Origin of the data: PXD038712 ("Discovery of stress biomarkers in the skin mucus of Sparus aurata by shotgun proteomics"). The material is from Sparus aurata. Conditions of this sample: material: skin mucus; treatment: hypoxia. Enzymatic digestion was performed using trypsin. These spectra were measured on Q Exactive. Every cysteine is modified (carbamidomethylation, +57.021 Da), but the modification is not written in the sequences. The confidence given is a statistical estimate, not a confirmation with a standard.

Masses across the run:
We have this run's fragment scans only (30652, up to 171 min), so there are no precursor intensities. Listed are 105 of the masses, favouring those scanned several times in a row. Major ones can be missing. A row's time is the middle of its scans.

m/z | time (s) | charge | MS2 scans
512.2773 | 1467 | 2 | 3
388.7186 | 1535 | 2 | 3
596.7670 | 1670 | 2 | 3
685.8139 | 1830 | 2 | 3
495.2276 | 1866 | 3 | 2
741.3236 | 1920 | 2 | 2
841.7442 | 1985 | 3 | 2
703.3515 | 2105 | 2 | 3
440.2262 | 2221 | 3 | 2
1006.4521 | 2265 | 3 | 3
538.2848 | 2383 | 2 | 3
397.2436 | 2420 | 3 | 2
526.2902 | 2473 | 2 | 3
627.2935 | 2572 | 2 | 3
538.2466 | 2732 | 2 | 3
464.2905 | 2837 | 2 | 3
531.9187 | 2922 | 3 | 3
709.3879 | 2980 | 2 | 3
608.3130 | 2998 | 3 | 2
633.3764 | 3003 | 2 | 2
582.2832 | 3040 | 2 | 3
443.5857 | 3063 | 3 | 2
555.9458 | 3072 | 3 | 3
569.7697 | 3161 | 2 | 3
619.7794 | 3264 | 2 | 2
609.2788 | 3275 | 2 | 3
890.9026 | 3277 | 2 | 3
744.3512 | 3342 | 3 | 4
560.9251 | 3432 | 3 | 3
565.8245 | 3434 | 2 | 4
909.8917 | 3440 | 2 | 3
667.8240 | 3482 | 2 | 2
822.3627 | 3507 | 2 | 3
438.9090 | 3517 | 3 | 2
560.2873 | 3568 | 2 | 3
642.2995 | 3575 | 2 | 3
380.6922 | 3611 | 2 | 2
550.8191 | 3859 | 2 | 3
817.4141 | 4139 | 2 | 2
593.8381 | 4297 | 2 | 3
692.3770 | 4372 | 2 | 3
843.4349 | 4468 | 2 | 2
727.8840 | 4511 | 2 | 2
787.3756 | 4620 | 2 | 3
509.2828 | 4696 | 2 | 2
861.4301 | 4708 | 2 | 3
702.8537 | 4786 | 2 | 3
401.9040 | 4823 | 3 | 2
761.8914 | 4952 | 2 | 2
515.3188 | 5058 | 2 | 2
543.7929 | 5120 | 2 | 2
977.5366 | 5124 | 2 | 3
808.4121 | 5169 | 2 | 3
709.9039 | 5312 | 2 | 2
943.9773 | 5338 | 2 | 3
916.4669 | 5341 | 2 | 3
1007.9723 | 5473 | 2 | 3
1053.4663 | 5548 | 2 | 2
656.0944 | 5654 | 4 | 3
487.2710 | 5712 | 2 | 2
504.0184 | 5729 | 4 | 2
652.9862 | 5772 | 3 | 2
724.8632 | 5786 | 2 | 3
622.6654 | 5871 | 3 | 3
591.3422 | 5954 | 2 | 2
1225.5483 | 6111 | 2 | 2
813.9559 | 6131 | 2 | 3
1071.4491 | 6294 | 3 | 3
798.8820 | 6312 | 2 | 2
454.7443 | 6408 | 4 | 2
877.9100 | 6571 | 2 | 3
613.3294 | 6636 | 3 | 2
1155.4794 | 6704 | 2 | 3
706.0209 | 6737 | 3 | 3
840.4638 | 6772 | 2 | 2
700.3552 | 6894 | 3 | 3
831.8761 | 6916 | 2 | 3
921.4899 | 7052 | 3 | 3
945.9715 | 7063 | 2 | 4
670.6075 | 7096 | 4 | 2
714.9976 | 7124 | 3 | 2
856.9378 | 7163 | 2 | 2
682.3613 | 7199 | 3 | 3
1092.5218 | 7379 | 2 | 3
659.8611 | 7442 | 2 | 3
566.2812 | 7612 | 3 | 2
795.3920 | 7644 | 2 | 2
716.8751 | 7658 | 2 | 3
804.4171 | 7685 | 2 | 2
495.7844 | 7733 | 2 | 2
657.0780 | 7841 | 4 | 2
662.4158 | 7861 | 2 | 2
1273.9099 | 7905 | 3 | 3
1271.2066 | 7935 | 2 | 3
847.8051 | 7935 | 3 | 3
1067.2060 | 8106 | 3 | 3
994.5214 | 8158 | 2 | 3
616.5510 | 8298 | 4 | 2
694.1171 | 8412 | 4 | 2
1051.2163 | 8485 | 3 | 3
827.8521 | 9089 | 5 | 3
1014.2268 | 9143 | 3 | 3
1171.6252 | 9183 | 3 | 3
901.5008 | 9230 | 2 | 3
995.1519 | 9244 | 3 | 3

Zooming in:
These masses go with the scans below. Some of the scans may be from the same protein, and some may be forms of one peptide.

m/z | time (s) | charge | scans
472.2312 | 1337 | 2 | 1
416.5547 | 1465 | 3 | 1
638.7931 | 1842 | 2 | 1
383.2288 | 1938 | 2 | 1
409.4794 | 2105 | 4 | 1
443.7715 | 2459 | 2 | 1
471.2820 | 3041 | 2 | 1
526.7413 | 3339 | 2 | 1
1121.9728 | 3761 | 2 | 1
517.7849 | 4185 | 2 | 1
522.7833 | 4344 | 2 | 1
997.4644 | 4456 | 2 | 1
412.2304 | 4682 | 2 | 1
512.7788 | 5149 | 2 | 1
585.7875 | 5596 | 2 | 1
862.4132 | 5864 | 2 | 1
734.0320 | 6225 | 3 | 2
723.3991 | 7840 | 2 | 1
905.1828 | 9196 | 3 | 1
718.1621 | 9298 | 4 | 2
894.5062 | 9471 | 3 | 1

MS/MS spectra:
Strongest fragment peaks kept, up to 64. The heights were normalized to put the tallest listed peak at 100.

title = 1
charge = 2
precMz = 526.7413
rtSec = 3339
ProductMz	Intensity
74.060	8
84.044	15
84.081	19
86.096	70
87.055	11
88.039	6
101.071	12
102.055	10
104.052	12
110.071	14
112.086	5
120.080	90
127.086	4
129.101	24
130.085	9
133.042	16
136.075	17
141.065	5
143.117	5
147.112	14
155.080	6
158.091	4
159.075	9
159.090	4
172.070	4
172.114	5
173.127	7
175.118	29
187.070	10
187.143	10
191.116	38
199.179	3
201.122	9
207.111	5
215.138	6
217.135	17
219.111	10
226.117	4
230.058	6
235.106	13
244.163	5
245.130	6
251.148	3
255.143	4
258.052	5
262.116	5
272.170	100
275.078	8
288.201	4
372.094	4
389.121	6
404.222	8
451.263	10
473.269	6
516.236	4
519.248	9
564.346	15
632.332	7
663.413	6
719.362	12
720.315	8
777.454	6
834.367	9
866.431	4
Interpretation: AFNGFEDPR
Match confidence: 0.99
Lower-ranked matches: nothing close
Peak annotations: y1+ = 175.118 | y2+ = 272.170 | y4+ = 516.236 | y7+ = 834.367 | b2+ = 219.111 | y1-NH3+ = 158.091 | y2-NH3+ = 255.143 | a2+ = 191.116 | immonium E-H2O = 84.044 | immonium N = 87.055 | immonium D = 88.039 | immonium E = 102.055 | immonium R-NH3 = 112.086 | immonium F = 120.080
Probable second peptide in the scan: GEFSLDTAGR (2+, m/z 526.75): b2+ = 187.070 | y4+ = 404.222 | y5+ = 519.248 | y6+ = 632.332 | y7+ = 719.362 | y8+ = 866.431

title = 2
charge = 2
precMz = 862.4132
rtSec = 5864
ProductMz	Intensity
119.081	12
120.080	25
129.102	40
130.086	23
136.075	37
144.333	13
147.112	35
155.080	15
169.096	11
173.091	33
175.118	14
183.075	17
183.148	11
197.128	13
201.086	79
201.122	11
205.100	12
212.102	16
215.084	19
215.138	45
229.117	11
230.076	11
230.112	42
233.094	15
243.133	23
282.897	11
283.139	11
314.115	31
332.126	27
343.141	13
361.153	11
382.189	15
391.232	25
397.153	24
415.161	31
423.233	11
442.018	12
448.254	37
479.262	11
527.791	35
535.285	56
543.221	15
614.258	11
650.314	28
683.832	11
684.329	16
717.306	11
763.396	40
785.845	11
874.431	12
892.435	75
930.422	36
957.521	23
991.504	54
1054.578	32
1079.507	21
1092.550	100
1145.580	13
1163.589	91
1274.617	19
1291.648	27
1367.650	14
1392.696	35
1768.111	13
Interpretation: EAMTQATVELDSGPFK
Match confidence: 0.99
Lower-ranked matches: nothing close
Peak annotations: y1+ = 147.112 | y3+ = 391.232 | y4+ = 448.254 | y5+ = 535.285 | y6+ = 650.314 | y7+ = 763.396 | y8+ = 892.435 | y9+ = 991.504 | y10+ = 1092.550 | y11+ = 1163.589 | y12+ = 1291.648 | y13+ = 1392.696 | b2+ = 201.086 | b3+ = 332.126 | y1-H2O+ = 129.102 | y1-NH3+ = 130.086 | y8-H2O+ = 874.431 | y11-H2O+ = 1145.580 | y12-NH3+ = 1274.617 | b2-H2O+ = 183.075 | b3-H2O+ = 314.115 | b4-H2O+ = 415.161 | b5-H2O+ = 543.221 | b6-H2O+ = 614.258 | a2+ = 173.091 | int(GP) = 155.080 | int(TV) = 201.122 | int(MT-CO) = 205.100 | int(TQ-H2O) = 212.102 | int(MT-H2O) = 215.084 | int(EL-CO) = 215.138 | int(VE) = 229.117 | int(TQ) = 230.112 | int(MT) = 233.094 | int(EL) = 243.133 | int(MTQ-H2O) = 343.141 | int(MTQ) = 361.153 | immonium F = 120.080

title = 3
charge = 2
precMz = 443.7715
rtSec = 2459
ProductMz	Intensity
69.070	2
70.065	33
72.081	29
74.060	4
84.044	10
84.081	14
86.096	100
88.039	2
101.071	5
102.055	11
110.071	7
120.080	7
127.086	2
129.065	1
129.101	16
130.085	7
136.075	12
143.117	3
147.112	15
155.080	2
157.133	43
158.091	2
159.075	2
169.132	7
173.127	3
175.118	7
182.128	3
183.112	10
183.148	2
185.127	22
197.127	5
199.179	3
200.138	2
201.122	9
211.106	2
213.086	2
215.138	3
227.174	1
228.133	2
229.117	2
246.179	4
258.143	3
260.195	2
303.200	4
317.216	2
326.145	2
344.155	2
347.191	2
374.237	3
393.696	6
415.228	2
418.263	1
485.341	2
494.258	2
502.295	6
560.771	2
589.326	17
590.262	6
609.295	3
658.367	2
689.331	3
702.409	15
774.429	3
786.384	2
Interpretation: ALLSGAAGVK
Match confidence: 0.99
Lower-ranked matches: nothing close
Peak annotations: y1+ = 147.112 | y2+ = 246.179 | y3+ = 303.200 | y4+ = 374.237 | y6+ = 502.295 | y7+ = 589.326 | y8+ = 702.409 | b2+ = 185.127 | y1-H2O+ = 129.101 | y1-NH3+ = 130.085 | a2+ = 157.133 | int(GA-CO) = 101.071 | int(GA) = 129.065 | int(LS-CO) = 173.127 | int(LS-H2O) = 183.112 | int(LL-CO) = 199.179 | int(LS) = 201.122 | int(LL) = 227.174 | int(AGV) = 228.133 | int(LSG) = 258.143 | immonium V = 72.081 | immonium K-NH3 = 84.081 | immonium L/I = 86.096

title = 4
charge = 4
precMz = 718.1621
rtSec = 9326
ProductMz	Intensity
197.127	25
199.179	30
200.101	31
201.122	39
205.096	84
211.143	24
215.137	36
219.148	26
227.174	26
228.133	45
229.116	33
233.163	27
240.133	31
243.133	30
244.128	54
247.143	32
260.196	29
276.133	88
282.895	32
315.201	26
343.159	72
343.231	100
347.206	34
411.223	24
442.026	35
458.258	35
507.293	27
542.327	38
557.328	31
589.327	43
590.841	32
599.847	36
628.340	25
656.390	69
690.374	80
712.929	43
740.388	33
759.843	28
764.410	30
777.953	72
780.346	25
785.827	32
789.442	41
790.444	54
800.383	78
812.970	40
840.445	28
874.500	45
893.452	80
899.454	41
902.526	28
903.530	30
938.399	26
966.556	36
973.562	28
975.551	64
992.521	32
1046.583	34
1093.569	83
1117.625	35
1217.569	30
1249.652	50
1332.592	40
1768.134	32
Interpretation: RGFIKPEVALSLLEAQAATGFIVDPVK
Match confidence: 0.90
Lower-ranked matches: nothing close
Peak annotations: y3+ = 343.231 | y4+ = 458.258 | y5+ = 557.328 | y8+ = 874.500 | y9+ = 975.551 | y10+ = 1046.583 | y11+ = 1117.625 | b11++ = 599.847 | b12++ = 656.390 | b13++ = 712.929 | b15++ = 812.970 | b11-H2O++ = 590.841 | int(AAT) = 244.128 | int(VDPV) = 411.223

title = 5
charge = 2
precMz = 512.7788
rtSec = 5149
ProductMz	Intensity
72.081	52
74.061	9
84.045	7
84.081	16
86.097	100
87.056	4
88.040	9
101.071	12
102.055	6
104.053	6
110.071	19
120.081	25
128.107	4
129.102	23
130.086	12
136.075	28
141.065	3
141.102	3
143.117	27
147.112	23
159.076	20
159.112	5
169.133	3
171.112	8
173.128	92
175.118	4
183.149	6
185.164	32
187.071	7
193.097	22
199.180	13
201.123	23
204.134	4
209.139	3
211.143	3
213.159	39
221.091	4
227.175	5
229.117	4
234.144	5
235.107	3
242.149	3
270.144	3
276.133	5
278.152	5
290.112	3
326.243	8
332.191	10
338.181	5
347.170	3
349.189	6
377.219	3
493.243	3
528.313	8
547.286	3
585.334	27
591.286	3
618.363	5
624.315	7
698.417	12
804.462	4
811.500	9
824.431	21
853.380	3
Interpretation: TVSLFQAMK
Match confidence: 0.99
Lower-ranked matches: nothing close
Peak annotations: y1+ = 147.112 | y2+ = 278.152 | y3+ = 349.189 | y5+ = 624.315 | y7+ = 824.431 | b2+ = 201.123 | y1-H2O+ = 129.102 | y1-NH3+ = 130.086 | b3-H2O+ = 270.144 | a1+ = 74.061 | a2+ = 173.128 | int(FQ) = 276.133 | int(FQA) = 347.170 | immonium V = 72.081 | immonium Q-NH3 = 84.045 | immonium K-NH3 = 84.081 | immonium L/I = 86.097 | immonium Q = 101.071 | immonium M = 104.053 | immonium F = 120.081
Probable second peptide in the scan: VLLIGPVGAGK (2+, m/z 512.33): y2+ = 204.134 | b2+ = 213.159 | b3+ = 326.243 | y4+ = 332.191 | y6+ = 528.313 | y7+ = 585.334 | y8+ = 698.417 | y9+ = 811.500

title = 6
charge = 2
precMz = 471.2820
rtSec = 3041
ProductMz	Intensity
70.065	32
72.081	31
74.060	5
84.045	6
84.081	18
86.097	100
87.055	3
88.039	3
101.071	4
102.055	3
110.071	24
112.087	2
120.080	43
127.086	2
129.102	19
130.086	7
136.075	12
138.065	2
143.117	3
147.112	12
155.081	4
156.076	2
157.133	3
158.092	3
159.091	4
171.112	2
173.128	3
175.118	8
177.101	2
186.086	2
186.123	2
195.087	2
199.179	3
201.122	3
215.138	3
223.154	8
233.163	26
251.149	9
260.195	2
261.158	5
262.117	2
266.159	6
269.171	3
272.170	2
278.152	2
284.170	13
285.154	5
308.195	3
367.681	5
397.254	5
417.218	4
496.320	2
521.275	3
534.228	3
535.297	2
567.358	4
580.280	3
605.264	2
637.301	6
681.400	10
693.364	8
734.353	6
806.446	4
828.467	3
Interpretation: LFNAVIHK
Match confidence: 0.99
Lower-ranked matches: nothing close
Peak annotations: y1+ = 147.112 | y2+ = 284.170 | y3+ = 397.254 | y4+ = 496.320 | y5+ = 567.358 | y6+ = 681.400 | y7+ = 828.467 | b2+ = 261.158 | y1-H2O+ = 129.102 | y1-NH3+ = 130.086 | y2-H2O+ = 266.159 | a2+ = 233.163 | int(AV-CO) = 143.117 | int(NA-CO) = 158.092 | int(AV) = 171.112 | int(NA) = 186.086 | int(IH-CO) = 223.154 | int(IH) = 251.149 | int(FN) = 262.117 | int(NAV) = 285.154 | immonium V = 72.081 | immonium K-NH3 = 84.081 | immonium L/I = 86.097 | immonium N = 87.055 | immonium H = 110.071 | immonium F = 120.080

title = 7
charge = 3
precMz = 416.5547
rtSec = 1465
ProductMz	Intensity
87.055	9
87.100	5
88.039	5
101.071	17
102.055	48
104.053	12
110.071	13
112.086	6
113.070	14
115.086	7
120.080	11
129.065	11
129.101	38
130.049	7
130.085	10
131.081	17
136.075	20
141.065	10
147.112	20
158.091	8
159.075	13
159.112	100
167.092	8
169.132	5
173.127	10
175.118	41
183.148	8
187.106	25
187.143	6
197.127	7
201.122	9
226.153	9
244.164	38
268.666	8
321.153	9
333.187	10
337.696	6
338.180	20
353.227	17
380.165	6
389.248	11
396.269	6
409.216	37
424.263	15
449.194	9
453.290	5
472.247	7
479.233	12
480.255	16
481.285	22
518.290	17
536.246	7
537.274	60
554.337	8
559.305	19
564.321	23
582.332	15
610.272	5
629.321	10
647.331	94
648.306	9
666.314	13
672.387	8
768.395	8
Interpretation: RPVAGTEGAAYR
Match confidence: 0.99
Lower-ranked matches: nothing close
Peak annotations: y1+ = 175.118 | y2+ = 338.180 | y3+ = 409.216 | y4+ = 480.255 | y5+ = 537.274 | y6+ = 666.314 | b3+ = 353.227 | b4+ = 424.263 | b5+ = 481.285 | b6+ = 582.332 | b8+ = 768.395 | y1-NH3+ = 158.091 | y2-NH3+ = 321.153 | y6-H2O+ = 648.306 | b6-H2O+ = 564.321 | a4+ = 396.269 | a5+ = 453.290 | a6+ = 554.337 | immonium E = 102.055 | immonium R-NH3 = 112.086 | immonium Y = 136.075

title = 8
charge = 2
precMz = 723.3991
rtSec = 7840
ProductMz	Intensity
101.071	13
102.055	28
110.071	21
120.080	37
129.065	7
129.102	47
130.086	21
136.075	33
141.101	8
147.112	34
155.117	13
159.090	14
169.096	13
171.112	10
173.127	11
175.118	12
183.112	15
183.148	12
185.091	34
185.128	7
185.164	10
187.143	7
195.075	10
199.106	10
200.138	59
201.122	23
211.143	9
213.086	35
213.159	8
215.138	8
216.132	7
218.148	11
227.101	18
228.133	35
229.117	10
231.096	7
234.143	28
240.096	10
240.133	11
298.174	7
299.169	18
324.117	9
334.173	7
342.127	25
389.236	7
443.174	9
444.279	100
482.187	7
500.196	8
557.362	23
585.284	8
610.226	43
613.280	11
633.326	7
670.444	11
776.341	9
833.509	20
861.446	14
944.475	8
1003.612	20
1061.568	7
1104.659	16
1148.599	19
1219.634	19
Interpretation: DPETGLYILPLSK
Match confidence: 0.99
Lower-ranked matches: nothing close
Peak annotations: y1+ = 147.112 | y2+ = 234.143 | y4+ = 444.279 | y5+ = 557.362 | y6+ = 670.444 | y7+ = 833.509 | y9+ = 1003.612 | y10+ = 1104.659 | b2+ = 213.086 | b3+ = 342.127 | b4+ = 443.174 | b5+ = 500.196 | b6+ = 613.280 | b7+ = 776.341 | y1-H2O+ = 129.102 | y1-NH3+ = 130.086 | y2-H2O+ = 216.132 | b2-H2O+ = 195.075 | b3-H2O+ = 324.117 | b5-H2O+ = 482.187 | a2+ = 185.091 | a6+ = 585.284 | int(GL) = 171.112 | int(LS-CO) = 173.127 | int(LS-H2O) = 183.112 | int(LP-CO) = 183.148 | int(PE-CO) = 199.106 | int(LS) = 201.122 | int(LP) = 211.143 | int(PE) = 227.101 | int(ET) = 231.096 | int(PLS) = 298.174 | int(GLY) = 334.173 | immonium E = 102.055 | immonium Y = 136.075

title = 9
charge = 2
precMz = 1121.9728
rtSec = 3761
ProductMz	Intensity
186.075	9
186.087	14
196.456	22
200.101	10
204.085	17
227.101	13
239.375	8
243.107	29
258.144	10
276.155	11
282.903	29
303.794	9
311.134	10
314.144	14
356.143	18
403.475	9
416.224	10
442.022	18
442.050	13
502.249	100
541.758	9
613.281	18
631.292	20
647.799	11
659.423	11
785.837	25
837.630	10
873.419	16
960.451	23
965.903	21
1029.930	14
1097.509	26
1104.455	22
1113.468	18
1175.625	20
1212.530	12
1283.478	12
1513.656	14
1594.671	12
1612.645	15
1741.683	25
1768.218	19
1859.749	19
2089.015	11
Interpretation: GQGAATDEDWDHSLEEPEEK
Match confidence: 0.99
Lower-ranked matches: nothing close
Peak annotations: y2+ = 276.155 | y4+ = 502.249 | y5+ = 631.292 | y7+ = 873.419 | y8+ = 960.451 | y9+ = 1097.509 | y10+ = 1212.530 | y12+ = 1513.656 | b2+ = 186.087 | b3+ = 243.107 | b4+ = 314.144 | b12+ = 1283.478 | b15+ = 1612.645 | b16+ = 1741.683 | y2-H2O+ = 258.144 | y5-H2O+ = 613.281 | precursor-NH3++ = 1113.468 | int(GAA) = 200.101 | int(EP) = 227.101 | int(EEP) = 356.143

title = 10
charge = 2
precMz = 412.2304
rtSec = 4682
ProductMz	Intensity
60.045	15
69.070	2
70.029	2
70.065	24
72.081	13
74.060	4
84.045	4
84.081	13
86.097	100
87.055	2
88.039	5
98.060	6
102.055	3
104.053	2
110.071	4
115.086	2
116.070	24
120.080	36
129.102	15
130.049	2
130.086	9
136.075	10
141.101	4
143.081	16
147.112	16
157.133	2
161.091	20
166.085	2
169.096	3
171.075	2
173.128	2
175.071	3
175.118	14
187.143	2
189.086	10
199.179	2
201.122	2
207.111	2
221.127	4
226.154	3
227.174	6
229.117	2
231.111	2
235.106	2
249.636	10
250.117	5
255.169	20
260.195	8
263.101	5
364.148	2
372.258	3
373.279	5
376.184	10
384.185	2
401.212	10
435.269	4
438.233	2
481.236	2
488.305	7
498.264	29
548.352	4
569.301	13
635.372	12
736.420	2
Interpretation: STFDLLK
Match confidence: 0.99
Lower-ranked matches: nothing close
Peak annotations: y1+ = 147.112 | y2+ = 260.195 | y3+ = 373.279 | y4+ = 488.305 | y5+ = 635.372 | y6+ = 736.420 | b2+ = 189.086 | y1-H2O+ = 129.102 | y1-NH3+ = 130.086 | b2-H2O+ = 171.075 | a1+ = 60.045 | a2+ = 161.091 | int(LL-CO) = 199.179 | int(DL-CO) = 201.122 | int(LL) = 227.174 | int(DL) = 229.117 | int(FD-CO) = 235.106 | int(FD) = 263.101 | int(TFD) = 364.148 | int(FDL) = 376.184 | immonium T = 74.060 | immonium K-NH3 = 84.081 | immonium L/I = 86.097 | immonium D = 88.039 | immonium F = 120.080

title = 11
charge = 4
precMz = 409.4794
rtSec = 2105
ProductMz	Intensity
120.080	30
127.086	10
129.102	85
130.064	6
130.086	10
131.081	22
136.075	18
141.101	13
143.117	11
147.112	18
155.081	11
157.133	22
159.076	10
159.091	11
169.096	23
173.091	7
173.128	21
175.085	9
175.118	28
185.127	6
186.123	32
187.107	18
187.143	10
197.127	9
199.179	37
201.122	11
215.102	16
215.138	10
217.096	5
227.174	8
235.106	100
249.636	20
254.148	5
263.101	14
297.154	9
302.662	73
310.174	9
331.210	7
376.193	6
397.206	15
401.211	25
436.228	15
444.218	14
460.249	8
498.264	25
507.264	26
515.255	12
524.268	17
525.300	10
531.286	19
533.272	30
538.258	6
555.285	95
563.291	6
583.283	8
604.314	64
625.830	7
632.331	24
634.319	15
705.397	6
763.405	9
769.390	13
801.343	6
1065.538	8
Interpretation: LLSAGKPAQHTAEVGR
Match confidence: 0.99
Lower-ranked matches: nothing close
Peak annotations: y1+ = 175.118 | y3+ = 331.210 | y4+ = 460.249 | y5+ = 531.286 | y6+ = 632.331 | y7+ = 769.390 | y10+ = 1065.538 | y10++ = 533.272 | y12++ = 625.830 | b2+ = 227.174 | y7-H2O++ = 376.193 | y10-H2O++ = 524.268 | a2+ = 199.179

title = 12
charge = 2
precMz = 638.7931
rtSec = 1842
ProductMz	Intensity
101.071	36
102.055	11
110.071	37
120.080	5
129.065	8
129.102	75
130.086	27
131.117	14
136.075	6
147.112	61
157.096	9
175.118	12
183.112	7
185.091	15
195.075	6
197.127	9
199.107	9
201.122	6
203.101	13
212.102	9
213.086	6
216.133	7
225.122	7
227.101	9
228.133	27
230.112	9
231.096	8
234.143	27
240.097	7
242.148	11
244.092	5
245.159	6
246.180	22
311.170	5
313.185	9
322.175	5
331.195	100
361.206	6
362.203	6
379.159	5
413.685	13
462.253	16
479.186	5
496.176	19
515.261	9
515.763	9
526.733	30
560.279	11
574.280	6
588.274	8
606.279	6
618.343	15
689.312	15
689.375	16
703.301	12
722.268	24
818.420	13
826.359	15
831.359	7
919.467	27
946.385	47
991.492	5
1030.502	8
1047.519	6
Interpretation: (-17.03)-QLPEHDQDPSK
Match confidence: 0.99
Lower-ranked matches: nothing close
Peak annotations: y1+ = 147.112 | y2+ = 234.143 | y3+ = 331.195 | y5+ = 574.280 | y6+ = 689.312 | y7+ = 826.359 | y7++ = 413.685 | y9++ = 526.733 | b2+ = 225.122 | b3+ = 322.175 | b5+ = 588.274 | b6+ = 703.301 | b7+ = 831.359 | b8+ = 946.385 | y1-H2O+ = 129.102 | y1-NH3+ = 130.086 | y2-H2O+ = 216.133 | y3-H2O+ = 313.185 | a2+ = 197.127 | a5+ = 560.279 | int(PS-CO) = 157.096 | int(PS) = 185.091 | int(PE-CO) = 199.107 | int(DP) = 213.086 | int(PE) = 227.101 | int(DQ) = 244.092 | int(PEHD) = 479.186 | int(HDQD) = 496.176 | int(PEHDQD) = 722.268 | immonium Q = 101.071 | immonium E = 102.055 | immonium H = 110.071
Probable second peptide in the scan: AGVQTEAGVTDVK (2+, m/z 637.83): b2+ = 129.065 | b3+ = 228.133 | y2+ = 246.180 | y3+ = 361.206 | y4+ = 462.253 | y6+ = 618.343 | y7+ = 689.375 | y8+ = 818.420 | y9+ = 919.467 | y10+ = 1047.519

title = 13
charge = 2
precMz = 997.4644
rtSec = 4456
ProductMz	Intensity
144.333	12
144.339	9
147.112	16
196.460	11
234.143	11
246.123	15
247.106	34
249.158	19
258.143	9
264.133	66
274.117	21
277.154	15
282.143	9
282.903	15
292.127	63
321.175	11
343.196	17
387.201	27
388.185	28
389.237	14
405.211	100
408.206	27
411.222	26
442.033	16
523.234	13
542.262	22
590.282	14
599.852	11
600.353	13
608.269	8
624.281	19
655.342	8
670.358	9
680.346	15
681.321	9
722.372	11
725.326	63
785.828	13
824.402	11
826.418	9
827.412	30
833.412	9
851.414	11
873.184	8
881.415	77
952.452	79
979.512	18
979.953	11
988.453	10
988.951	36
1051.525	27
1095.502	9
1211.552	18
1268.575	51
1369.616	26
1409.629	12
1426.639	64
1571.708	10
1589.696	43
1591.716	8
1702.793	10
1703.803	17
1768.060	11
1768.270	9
Interpretation: QYLYGTGCVAGVTTDSSSK
Match confidence: 0.99
Lower-ranked matches: nothing close
Peak annotations: y1+ = 147.112 | y2+ = 234.143 | y3+ = 321.175 | y4+ = 408.206 | y5+ = 523.234 | y6+ = 624.281 | y7+ = 725.326 | y8+ = 824.402 | y9+ = 881.415 | y10+ = 952.452 | y11+ = 1051.525 | y12+ = 1211.552 | y13+ = 1268.575 | y14+ = 1369.616 | y15+ = 1426.639 | y16+ = 1589.696 | y17+ = 1702.793 | b2+ = 292.127 | b3+ = 405.211 | b2-H2O+ = 274.117 | b3-H2O+ = 387.201 | b3-NH3+ = 388.185 | b5-NH3+ = 608.269 | a2+ = 264.133 | precursor-H2O++ = 988.453 | precursor-NH3++ = 988.951 | int(YL-CO) = 249.158 | int(GVT) = 258.143 | int(YL) = 277.154 | y17+ isotope = 1703.803

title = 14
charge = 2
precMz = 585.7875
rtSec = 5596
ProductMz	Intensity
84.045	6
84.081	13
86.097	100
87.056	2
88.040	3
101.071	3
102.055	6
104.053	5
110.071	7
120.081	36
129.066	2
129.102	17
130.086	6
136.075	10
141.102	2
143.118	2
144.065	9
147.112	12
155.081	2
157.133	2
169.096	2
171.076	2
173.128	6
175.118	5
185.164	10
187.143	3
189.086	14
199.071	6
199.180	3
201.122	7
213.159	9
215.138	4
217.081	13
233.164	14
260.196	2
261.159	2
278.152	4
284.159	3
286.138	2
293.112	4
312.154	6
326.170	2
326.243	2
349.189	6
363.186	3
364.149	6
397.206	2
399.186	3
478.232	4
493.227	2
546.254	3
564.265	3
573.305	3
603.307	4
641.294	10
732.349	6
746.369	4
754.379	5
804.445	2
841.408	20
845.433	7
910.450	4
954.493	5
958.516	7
Interpretation: DTISIYEAMK
Match confidence: 0.99
Lower-ranked matches: nothing close
Peak annotations: y1+ = 147.112 | y2+ = 278.152 | y3+ = 349.189 | y4+ = 478.232 | y5+ = 641.294 | y6+ = 754.379 | y7+ = 841.408 | y8+ = 954.493 | b2+ = 217.081 | y1-H2O+ = 129.102 | y1-NH3+ = 130.086 | b2-H2O+ = 199.071 | b3-H2O+ = 312.154 | b4-H2O+ = 399.186 | a1+ = 88.040 | a2+ = 189.086 | int(IS-CO) = 173.128 | int(TI-CO) = 187.143 | int(IS) = 201.122 | int(TI) = 215.138 | int(YE) = 293.112 | int(YEA) = 364.149 | int(SIYE) = 493.227 | immonium E-H2O = 84.045 | immonium K-NH3 = 84.081 | immonium L/I = 86.097 | immonium E = 102.055 | immonium M = 104.053 | immonium Y = 136.075
Probable second peptide in the scan: LVILEGELER (2+, m/z 585.84): y1+ = 175.118 | b2+ = 213.159 | b3+ = 326.243 | y5+ = 603.307 | y6+ = 732.349 | y7+ = 845.433 | y8+ = 958.516

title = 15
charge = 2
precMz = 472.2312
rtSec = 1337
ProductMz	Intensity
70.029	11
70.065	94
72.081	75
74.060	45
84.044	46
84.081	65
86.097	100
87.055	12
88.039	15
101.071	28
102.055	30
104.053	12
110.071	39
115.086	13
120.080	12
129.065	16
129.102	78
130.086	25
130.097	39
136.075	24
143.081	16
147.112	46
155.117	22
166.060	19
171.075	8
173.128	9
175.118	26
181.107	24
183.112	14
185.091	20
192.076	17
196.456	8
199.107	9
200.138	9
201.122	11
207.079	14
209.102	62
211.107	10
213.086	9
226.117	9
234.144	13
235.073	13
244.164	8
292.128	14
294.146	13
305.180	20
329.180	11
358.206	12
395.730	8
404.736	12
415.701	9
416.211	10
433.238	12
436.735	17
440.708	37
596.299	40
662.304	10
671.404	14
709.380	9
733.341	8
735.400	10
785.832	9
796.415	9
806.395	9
Interpretation: M(+15.99)SIYQASK
Match confidence: 0.99
Lower-ranked matches: nothing close
Peak annotations: y1+ = 147.112 | y2+ = 234.144 | y3+ = 305.180 | y4+ = 433.238 | y5+ = 596.299 | y6+ = 709.380 | y7+ = 796.415 | b2+ = 235.073 | y1-H2O+ = 129.102 | y1-NH3+ = 130.086 | y4-NH3+ = 416.211 | b2-CH4SO+ = 171.075 | a2+ = 207.079 | immonium Q-NH3 = 84.044 | immonium K-NH3 = 84.081 | immonium L/I = 86.097 | immonium Q = 101.071 | immonium M = 104.053 | immonium Y = 136.075

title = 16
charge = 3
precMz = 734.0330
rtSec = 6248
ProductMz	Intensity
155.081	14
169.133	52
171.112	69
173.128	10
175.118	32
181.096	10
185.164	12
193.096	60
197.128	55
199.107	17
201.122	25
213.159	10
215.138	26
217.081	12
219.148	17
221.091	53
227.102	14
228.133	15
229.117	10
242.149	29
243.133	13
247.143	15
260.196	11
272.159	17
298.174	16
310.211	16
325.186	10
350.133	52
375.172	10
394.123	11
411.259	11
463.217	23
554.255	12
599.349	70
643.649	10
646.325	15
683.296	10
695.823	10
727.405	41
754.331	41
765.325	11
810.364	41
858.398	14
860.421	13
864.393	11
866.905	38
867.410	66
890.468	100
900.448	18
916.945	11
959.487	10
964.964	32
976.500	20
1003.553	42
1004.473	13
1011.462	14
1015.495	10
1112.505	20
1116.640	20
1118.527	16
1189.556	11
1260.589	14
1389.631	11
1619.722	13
Interpretation: AVTPVLTEEAANHIAEEYSR
Match confidence: 0.99
Lower-ranked matches: nothing close
Peak annotations: y1+ = 175.118 | y4+ = 554.255 | y5+ = 683.296 | y6+ = 754.331 | y7+ = 867.410 | y8+ = 1004.473 | y9+ = 1118.527 | y10+ = 1189.556 | y11+ = 1260.589 | y12+ = 1389.631 | y14+ = 1619.722 | y14++ = 810.364 | y15++ = 866.905 | y17++ = 964.964 | y17+++ = 643.649 | y18++ = 1015.495 | b2+ = 171.112 | b3+ = 272.159 | y15-NH3++ = 858.398 | int(VTP) = 298.174 | int(PVL) = 310.211 | int(TPVL) = 411.259
Probable second peptide in the scan: GYELLYQPEVVR (2+, m/z 733.39): b2+ = 221.091 | b3+ = 350.133 | b4+ = 463.217 | y5+ = 599.349 | y6+ = 727.405 | y7+ = 890.468 | y8+ = 1003.553 | y9+ = 1116.640

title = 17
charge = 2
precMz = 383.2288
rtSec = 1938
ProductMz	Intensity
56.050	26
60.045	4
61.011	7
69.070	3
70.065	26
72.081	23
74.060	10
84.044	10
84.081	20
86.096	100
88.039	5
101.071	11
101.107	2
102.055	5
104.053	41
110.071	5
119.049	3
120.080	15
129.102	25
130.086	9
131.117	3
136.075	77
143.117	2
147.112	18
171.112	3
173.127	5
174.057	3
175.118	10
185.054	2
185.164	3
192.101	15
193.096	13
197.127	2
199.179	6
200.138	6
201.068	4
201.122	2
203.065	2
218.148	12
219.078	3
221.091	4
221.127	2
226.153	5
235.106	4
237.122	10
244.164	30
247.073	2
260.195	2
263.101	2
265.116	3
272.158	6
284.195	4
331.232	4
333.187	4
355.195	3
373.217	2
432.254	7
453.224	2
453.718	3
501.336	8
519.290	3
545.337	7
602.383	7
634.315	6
Interpretation: YTGLIAK
Match confidence: 0.98
Lower-ranked matches: nothing close
Peak annotations: y1+ = 147.112 | y2+ = 218.148 | y3+ = 331.232 | y5+ = 501.336 | y6+ = 602.383 | b2+ = 265.116 | y1-H2O+ = 129.102 | y1-NH3+ = 130.086 | y2-H2O+ = 200.138 | y2-NH3+ = 201.122 | a2+ = 237.122 | int(TGL) = 272.158 | int(GLI) = 284.195 | immonium T = 74.060 | immonium K-NH3 = 84.081 | immonium L/I = 86.096 | immonium K = 101.107 | immonium Y = 136.075

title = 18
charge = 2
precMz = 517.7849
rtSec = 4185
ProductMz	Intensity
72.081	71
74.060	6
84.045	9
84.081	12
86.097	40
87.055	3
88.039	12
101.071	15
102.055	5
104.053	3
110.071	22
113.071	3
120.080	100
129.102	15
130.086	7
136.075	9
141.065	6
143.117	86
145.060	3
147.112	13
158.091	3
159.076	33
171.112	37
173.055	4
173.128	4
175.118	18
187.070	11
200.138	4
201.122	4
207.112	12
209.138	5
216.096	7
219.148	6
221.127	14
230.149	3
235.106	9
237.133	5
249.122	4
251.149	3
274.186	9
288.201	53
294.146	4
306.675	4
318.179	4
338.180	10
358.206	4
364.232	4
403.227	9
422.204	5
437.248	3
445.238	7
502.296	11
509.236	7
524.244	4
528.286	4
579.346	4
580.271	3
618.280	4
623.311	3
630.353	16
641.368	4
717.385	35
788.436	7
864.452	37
Interpretation: AVFSQVDLR
Match confidence: 0.99
Lower-ranked matches: nothing close
Peak annotations: y1+ = 175.118 | y2+ = 288.201 | y3+ = 403.227 | y4+ = 502.296 | y5+ = 630.353 | y6+ = 717.385 | y7+ = 864.452 | b2+ = 171.112 | b3+ = 318.179 | y1-NH3+ = 158.091 | y5-H2O++ = 306.675 | a2+ = 143.117 | int(FS-CO) = 207.112 | int(SQ) = 216.096 | int(FS) = 235.106 | immonium V = 72.081 | immonium Q-NH3 = 84.045 | immonium L/I = 86.097 | immonium D = 88.039 | immonium Q = 101.071 | immonium F = 120.080

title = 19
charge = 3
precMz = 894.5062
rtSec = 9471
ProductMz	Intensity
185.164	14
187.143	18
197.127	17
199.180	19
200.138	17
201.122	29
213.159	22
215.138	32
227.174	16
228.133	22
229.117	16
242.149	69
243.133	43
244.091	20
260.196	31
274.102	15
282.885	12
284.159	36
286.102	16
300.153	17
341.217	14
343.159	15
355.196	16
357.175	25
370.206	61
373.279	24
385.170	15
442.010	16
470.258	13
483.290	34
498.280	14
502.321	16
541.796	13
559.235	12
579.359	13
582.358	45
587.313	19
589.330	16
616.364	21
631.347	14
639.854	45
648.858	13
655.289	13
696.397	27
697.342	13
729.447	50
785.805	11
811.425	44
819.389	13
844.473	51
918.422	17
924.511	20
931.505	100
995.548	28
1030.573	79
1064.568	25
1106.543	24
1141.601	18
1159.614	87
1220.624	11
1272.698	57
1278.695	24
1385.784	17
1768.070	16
Interpretation: IQQLVNDIASLTLLEVSDLNELLK
Match confidence: 0.99
Lower-ranked matches: nothing close
Peak annotations: y2+ = 260.196 | y3+ = 373.279 | y3++ = 187.143 | y4+ = 502.321 | y5+ = 616.364 | y6+ = 729.447 | y7+ = 844.473 | y8+ = 931.505 | y9+ = 1030.573 | y10+ = 1159.614 | y11+ = 1272.698 | y12+ = 1385.784 | b2+ = 242.149 | b3+ = 370.206 | b4+ = 483.290 | b5+ = 582.358 | b6+ = 696.397 | b7+ = 811.425 | b8+ = 924.511 | b9+ = 995.548 | y10-H2O+ = 1141.601 | b10-H2O+ = 1064.568 | b12-H2O+ = 1278.695 | int(LV-CO) = 185.164 | int(LT-H2O) = 197.127 | int(LL-CO) = 199.180 | int(LN-CO) = 200.138 | int(SL) = 201.122 | int(LV) = 213.159 | int(LT) = 215.138 | int(LL) = 227.174 | int(LN) = 228.133 | int(DI) = 229.117 | int(LE) = 243.133 | int(NE) = 244.091 | int(DIA) = 300.153 | int(QLV) = 341.217 | int(NDI) = 343.159 | int(LNE) = 357.175 | int(LNEL) = 470.258

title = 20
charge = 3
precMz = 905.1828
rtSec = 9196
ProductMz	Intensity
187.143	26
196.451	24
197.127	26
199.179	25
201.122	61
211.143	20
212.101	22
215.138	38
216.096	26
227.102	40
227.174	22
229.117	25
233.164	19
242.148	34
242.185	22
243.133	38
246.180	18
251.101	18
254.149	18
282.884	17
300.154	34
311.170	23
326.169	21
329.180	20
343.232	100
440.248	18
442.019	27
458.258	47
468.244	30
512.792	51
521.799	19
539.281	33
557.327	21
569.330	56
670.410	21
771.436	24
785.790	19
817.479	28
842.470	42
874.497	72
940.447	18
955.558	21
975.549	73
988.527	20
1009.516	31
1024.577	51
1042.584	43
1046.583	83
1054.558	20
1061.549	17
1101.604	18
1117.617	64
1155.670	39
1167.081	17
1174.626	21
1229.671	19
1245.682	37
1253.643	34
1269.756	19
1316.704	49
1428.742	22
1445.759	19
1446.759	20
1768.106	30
Relative to scan 4, the neutral mass is about 156.09 Da lighter. Recurring here: that scan's y3+, y4+, y5+, y8+, y9+, y10+ and y11+. Moved by the same mass, divided by the ion's charge: that scan's b11++ to 521.799 (b10++ here).
Interpretation: GFIKPEVALSLLEAQAATGFIVDPVK
Match confidence: 0.90
Lower-ranked matches: nothing close
Peak annotations: y2+ = 246.180 | y3+ = 343.232 | y4+ = 458.258 | y5+ = 557.327 | y6+ = 670.410 | y7+ = 817.479 | y8+ = 874.497 | y9+ = 975.549 | y10+ = 1046.583 | y11+ = 1117.617 | y12+ = 1245.682 | y13+ = 1316.704 | y14+ = 1445.759 | b7+ = 771.436 | b8+ = 842.470 | b9+ = 955.558 | b10+ = 1042.584 | b10++ = 521.799 | b11+ = 1155.670 | y4-H2O+ = 440.248 | y14-NH3+ = 1428.742 | b10-H2O+ = 1024.577 | b10-H2O++ = 512.792 | b11-H2O++ = 569.330 | int(PV) = 197.127 | int(LL-CO) = 199.179 | int(LS) = 201.122 | int(LE-CO) = 215.138 | int(PE) = 227.102 | int(LL) = 227.174 | int(EV) = 229.117 | int(IK) = 242.185 | int(LE) = 243.133 | int(EVA) = 300.154 | int(PEV) = 326.169 | y14+ isotope = 1446.759

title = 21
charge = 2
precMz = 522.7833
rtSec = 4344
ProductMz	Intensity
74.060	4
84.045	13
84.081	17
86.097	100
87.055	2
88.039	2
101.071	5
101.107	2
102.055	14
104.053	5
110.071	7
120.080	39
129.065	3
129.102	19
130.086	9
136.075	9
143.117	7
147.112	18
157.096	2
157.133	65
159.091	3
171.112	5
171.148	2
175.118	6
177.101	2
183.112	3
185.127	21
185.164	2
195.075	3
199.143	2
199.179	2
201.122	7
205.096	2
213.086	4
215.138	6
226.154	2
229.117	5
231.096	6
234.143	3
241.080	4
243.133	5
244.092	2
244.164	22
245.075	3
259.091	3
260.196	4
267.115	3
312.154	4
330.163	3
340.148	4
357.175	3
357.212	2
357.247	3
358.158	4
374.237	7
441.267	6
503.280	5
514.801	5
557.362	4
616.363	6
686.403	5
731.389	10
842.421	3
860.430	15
Interpretation: ALEDLENLK
Match confidence: 0.99
Lower-ranked matches: nothing close
Peak annotations: y1+ = 147.112 | y2+ = 260.196 | y3+ = 374.237 | y4+ = 503.280 | y5+ = 616.363 | y6+ = 731.389 | y7+ = 860.430 | b2+ = 185.127 | y1-H2O+ = 129.102 | y1-NH3+ = 130.086 | y3-NH3+ = 357.212 | y7-H2O+ = 842.421 | a2+ = 157.133 | int(DL-CO) = 201.122 | int(LE-CO) = 215.138 | int(DL) = 229.117 | int(LE) = 243.133 | int(EN) = 244.092 | int(ED) = 245.075 | int(LED-H2O) = 340.148 | int(LEN) = 357.175 | int(LED) = 358.158 | immonium E-H2O = 84.045 | immonium K-NH3 = 84.081 | immonium L/I = 86.097 | immonium N = 87.055 | immonium D = 88.039 | immonium K = 101.107 | immonium E = 102.055

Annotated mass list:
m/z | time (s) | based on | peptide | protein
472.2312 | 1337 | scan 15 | M(+15.99)SIYQASK | Plectin b (A0A671WSJ2)
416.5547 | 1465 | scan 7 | RPVAGTEGAAYR | TES
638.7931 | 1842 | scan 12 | (-17.03)-QLPEHDQDPSK | TES
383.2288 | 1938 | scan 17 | YTGLIAK | TES
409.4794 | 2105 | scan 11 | LLSAGKPAQHTAEVGR | Plectin b (A0A671WSJ2)
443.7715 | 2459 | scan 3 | ALLSGAAGVK | Plectin b (A0A671WSJ2)
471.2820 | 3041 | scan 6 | LFNAVIHK | Plectin b (A0A671WSJ2)
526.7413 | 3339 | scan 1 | AFNGFEDPR | Plectin b (A0A671WSJ2)
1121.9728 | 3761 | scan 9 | GQGAATDEDWDHSLEEPEEK | Plectin b (A0A671WSJ2)
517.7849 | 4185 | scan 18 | AVFSQVDLR | Plectin b (A0A671WSJ2)
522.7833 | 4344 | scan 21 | ALEDLENLK | Plectin b (A0A671WSJ2)
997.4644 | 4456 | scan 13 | QYLYGTGCVAGVTTDSSSK | Plectin b (A0A671WSJ2)
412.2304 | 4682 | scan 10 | STFDLLK | Plectin b (A0A671WSJ2)
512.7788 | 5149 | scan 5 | TVSLFQAMK | Plectin b (A0A671WSJ2)
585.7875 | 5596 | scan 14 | DTISIYEAMK | Plectin b (A0A671WSJ2)
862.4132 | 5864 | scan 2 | EAMTQATVELDSGPFK | Plectin b (A0A671WSJ2)
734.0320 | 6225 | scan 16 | AVTPVLTEEAANHIAEEYSR | MCM3
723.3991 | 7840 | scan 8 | DPETGLYILPLSK | Plectin b (A0A671WSJ2)
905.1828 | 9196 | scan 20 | GFIKPEVALSLLEAQAATGFIVDPVK | Plectin b (A0A671WSJ2)
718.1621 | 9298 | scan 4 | RGFIKPEVALSLLEAQAATGFIVDPVK | Plectin b (A0A671WSJ2)
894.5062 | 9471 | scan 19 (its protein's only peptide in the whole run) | IQQLVNDIASLTLLEVSDLNELLK | MRPL12 (rests on one peptide)

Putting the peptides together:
- Scans 1, 2, 3, 4, 5, 6, 8, 9, 10, 11, 13, 14, 15, 18, 20 and 21: 16 peptides of Plectin b (LOC115567390, A0A671WSJ2). These scans cover residues 54-83, 245-252, 477-492, 1244-1252, 1588-1596, 2755-2762, 3157-3165, 3276-3291, 3370-3376, 3411-3420, 3577-3589, 3727-3745, 3754-3780 and 4397-4405 of its 4581 residues.
- Scans 7, 12 and 17: 3 peptides of Testin (TES, A0A671V1X9). These scans cover residues 72-78, 211-222 and 229-239 of its 687 residues.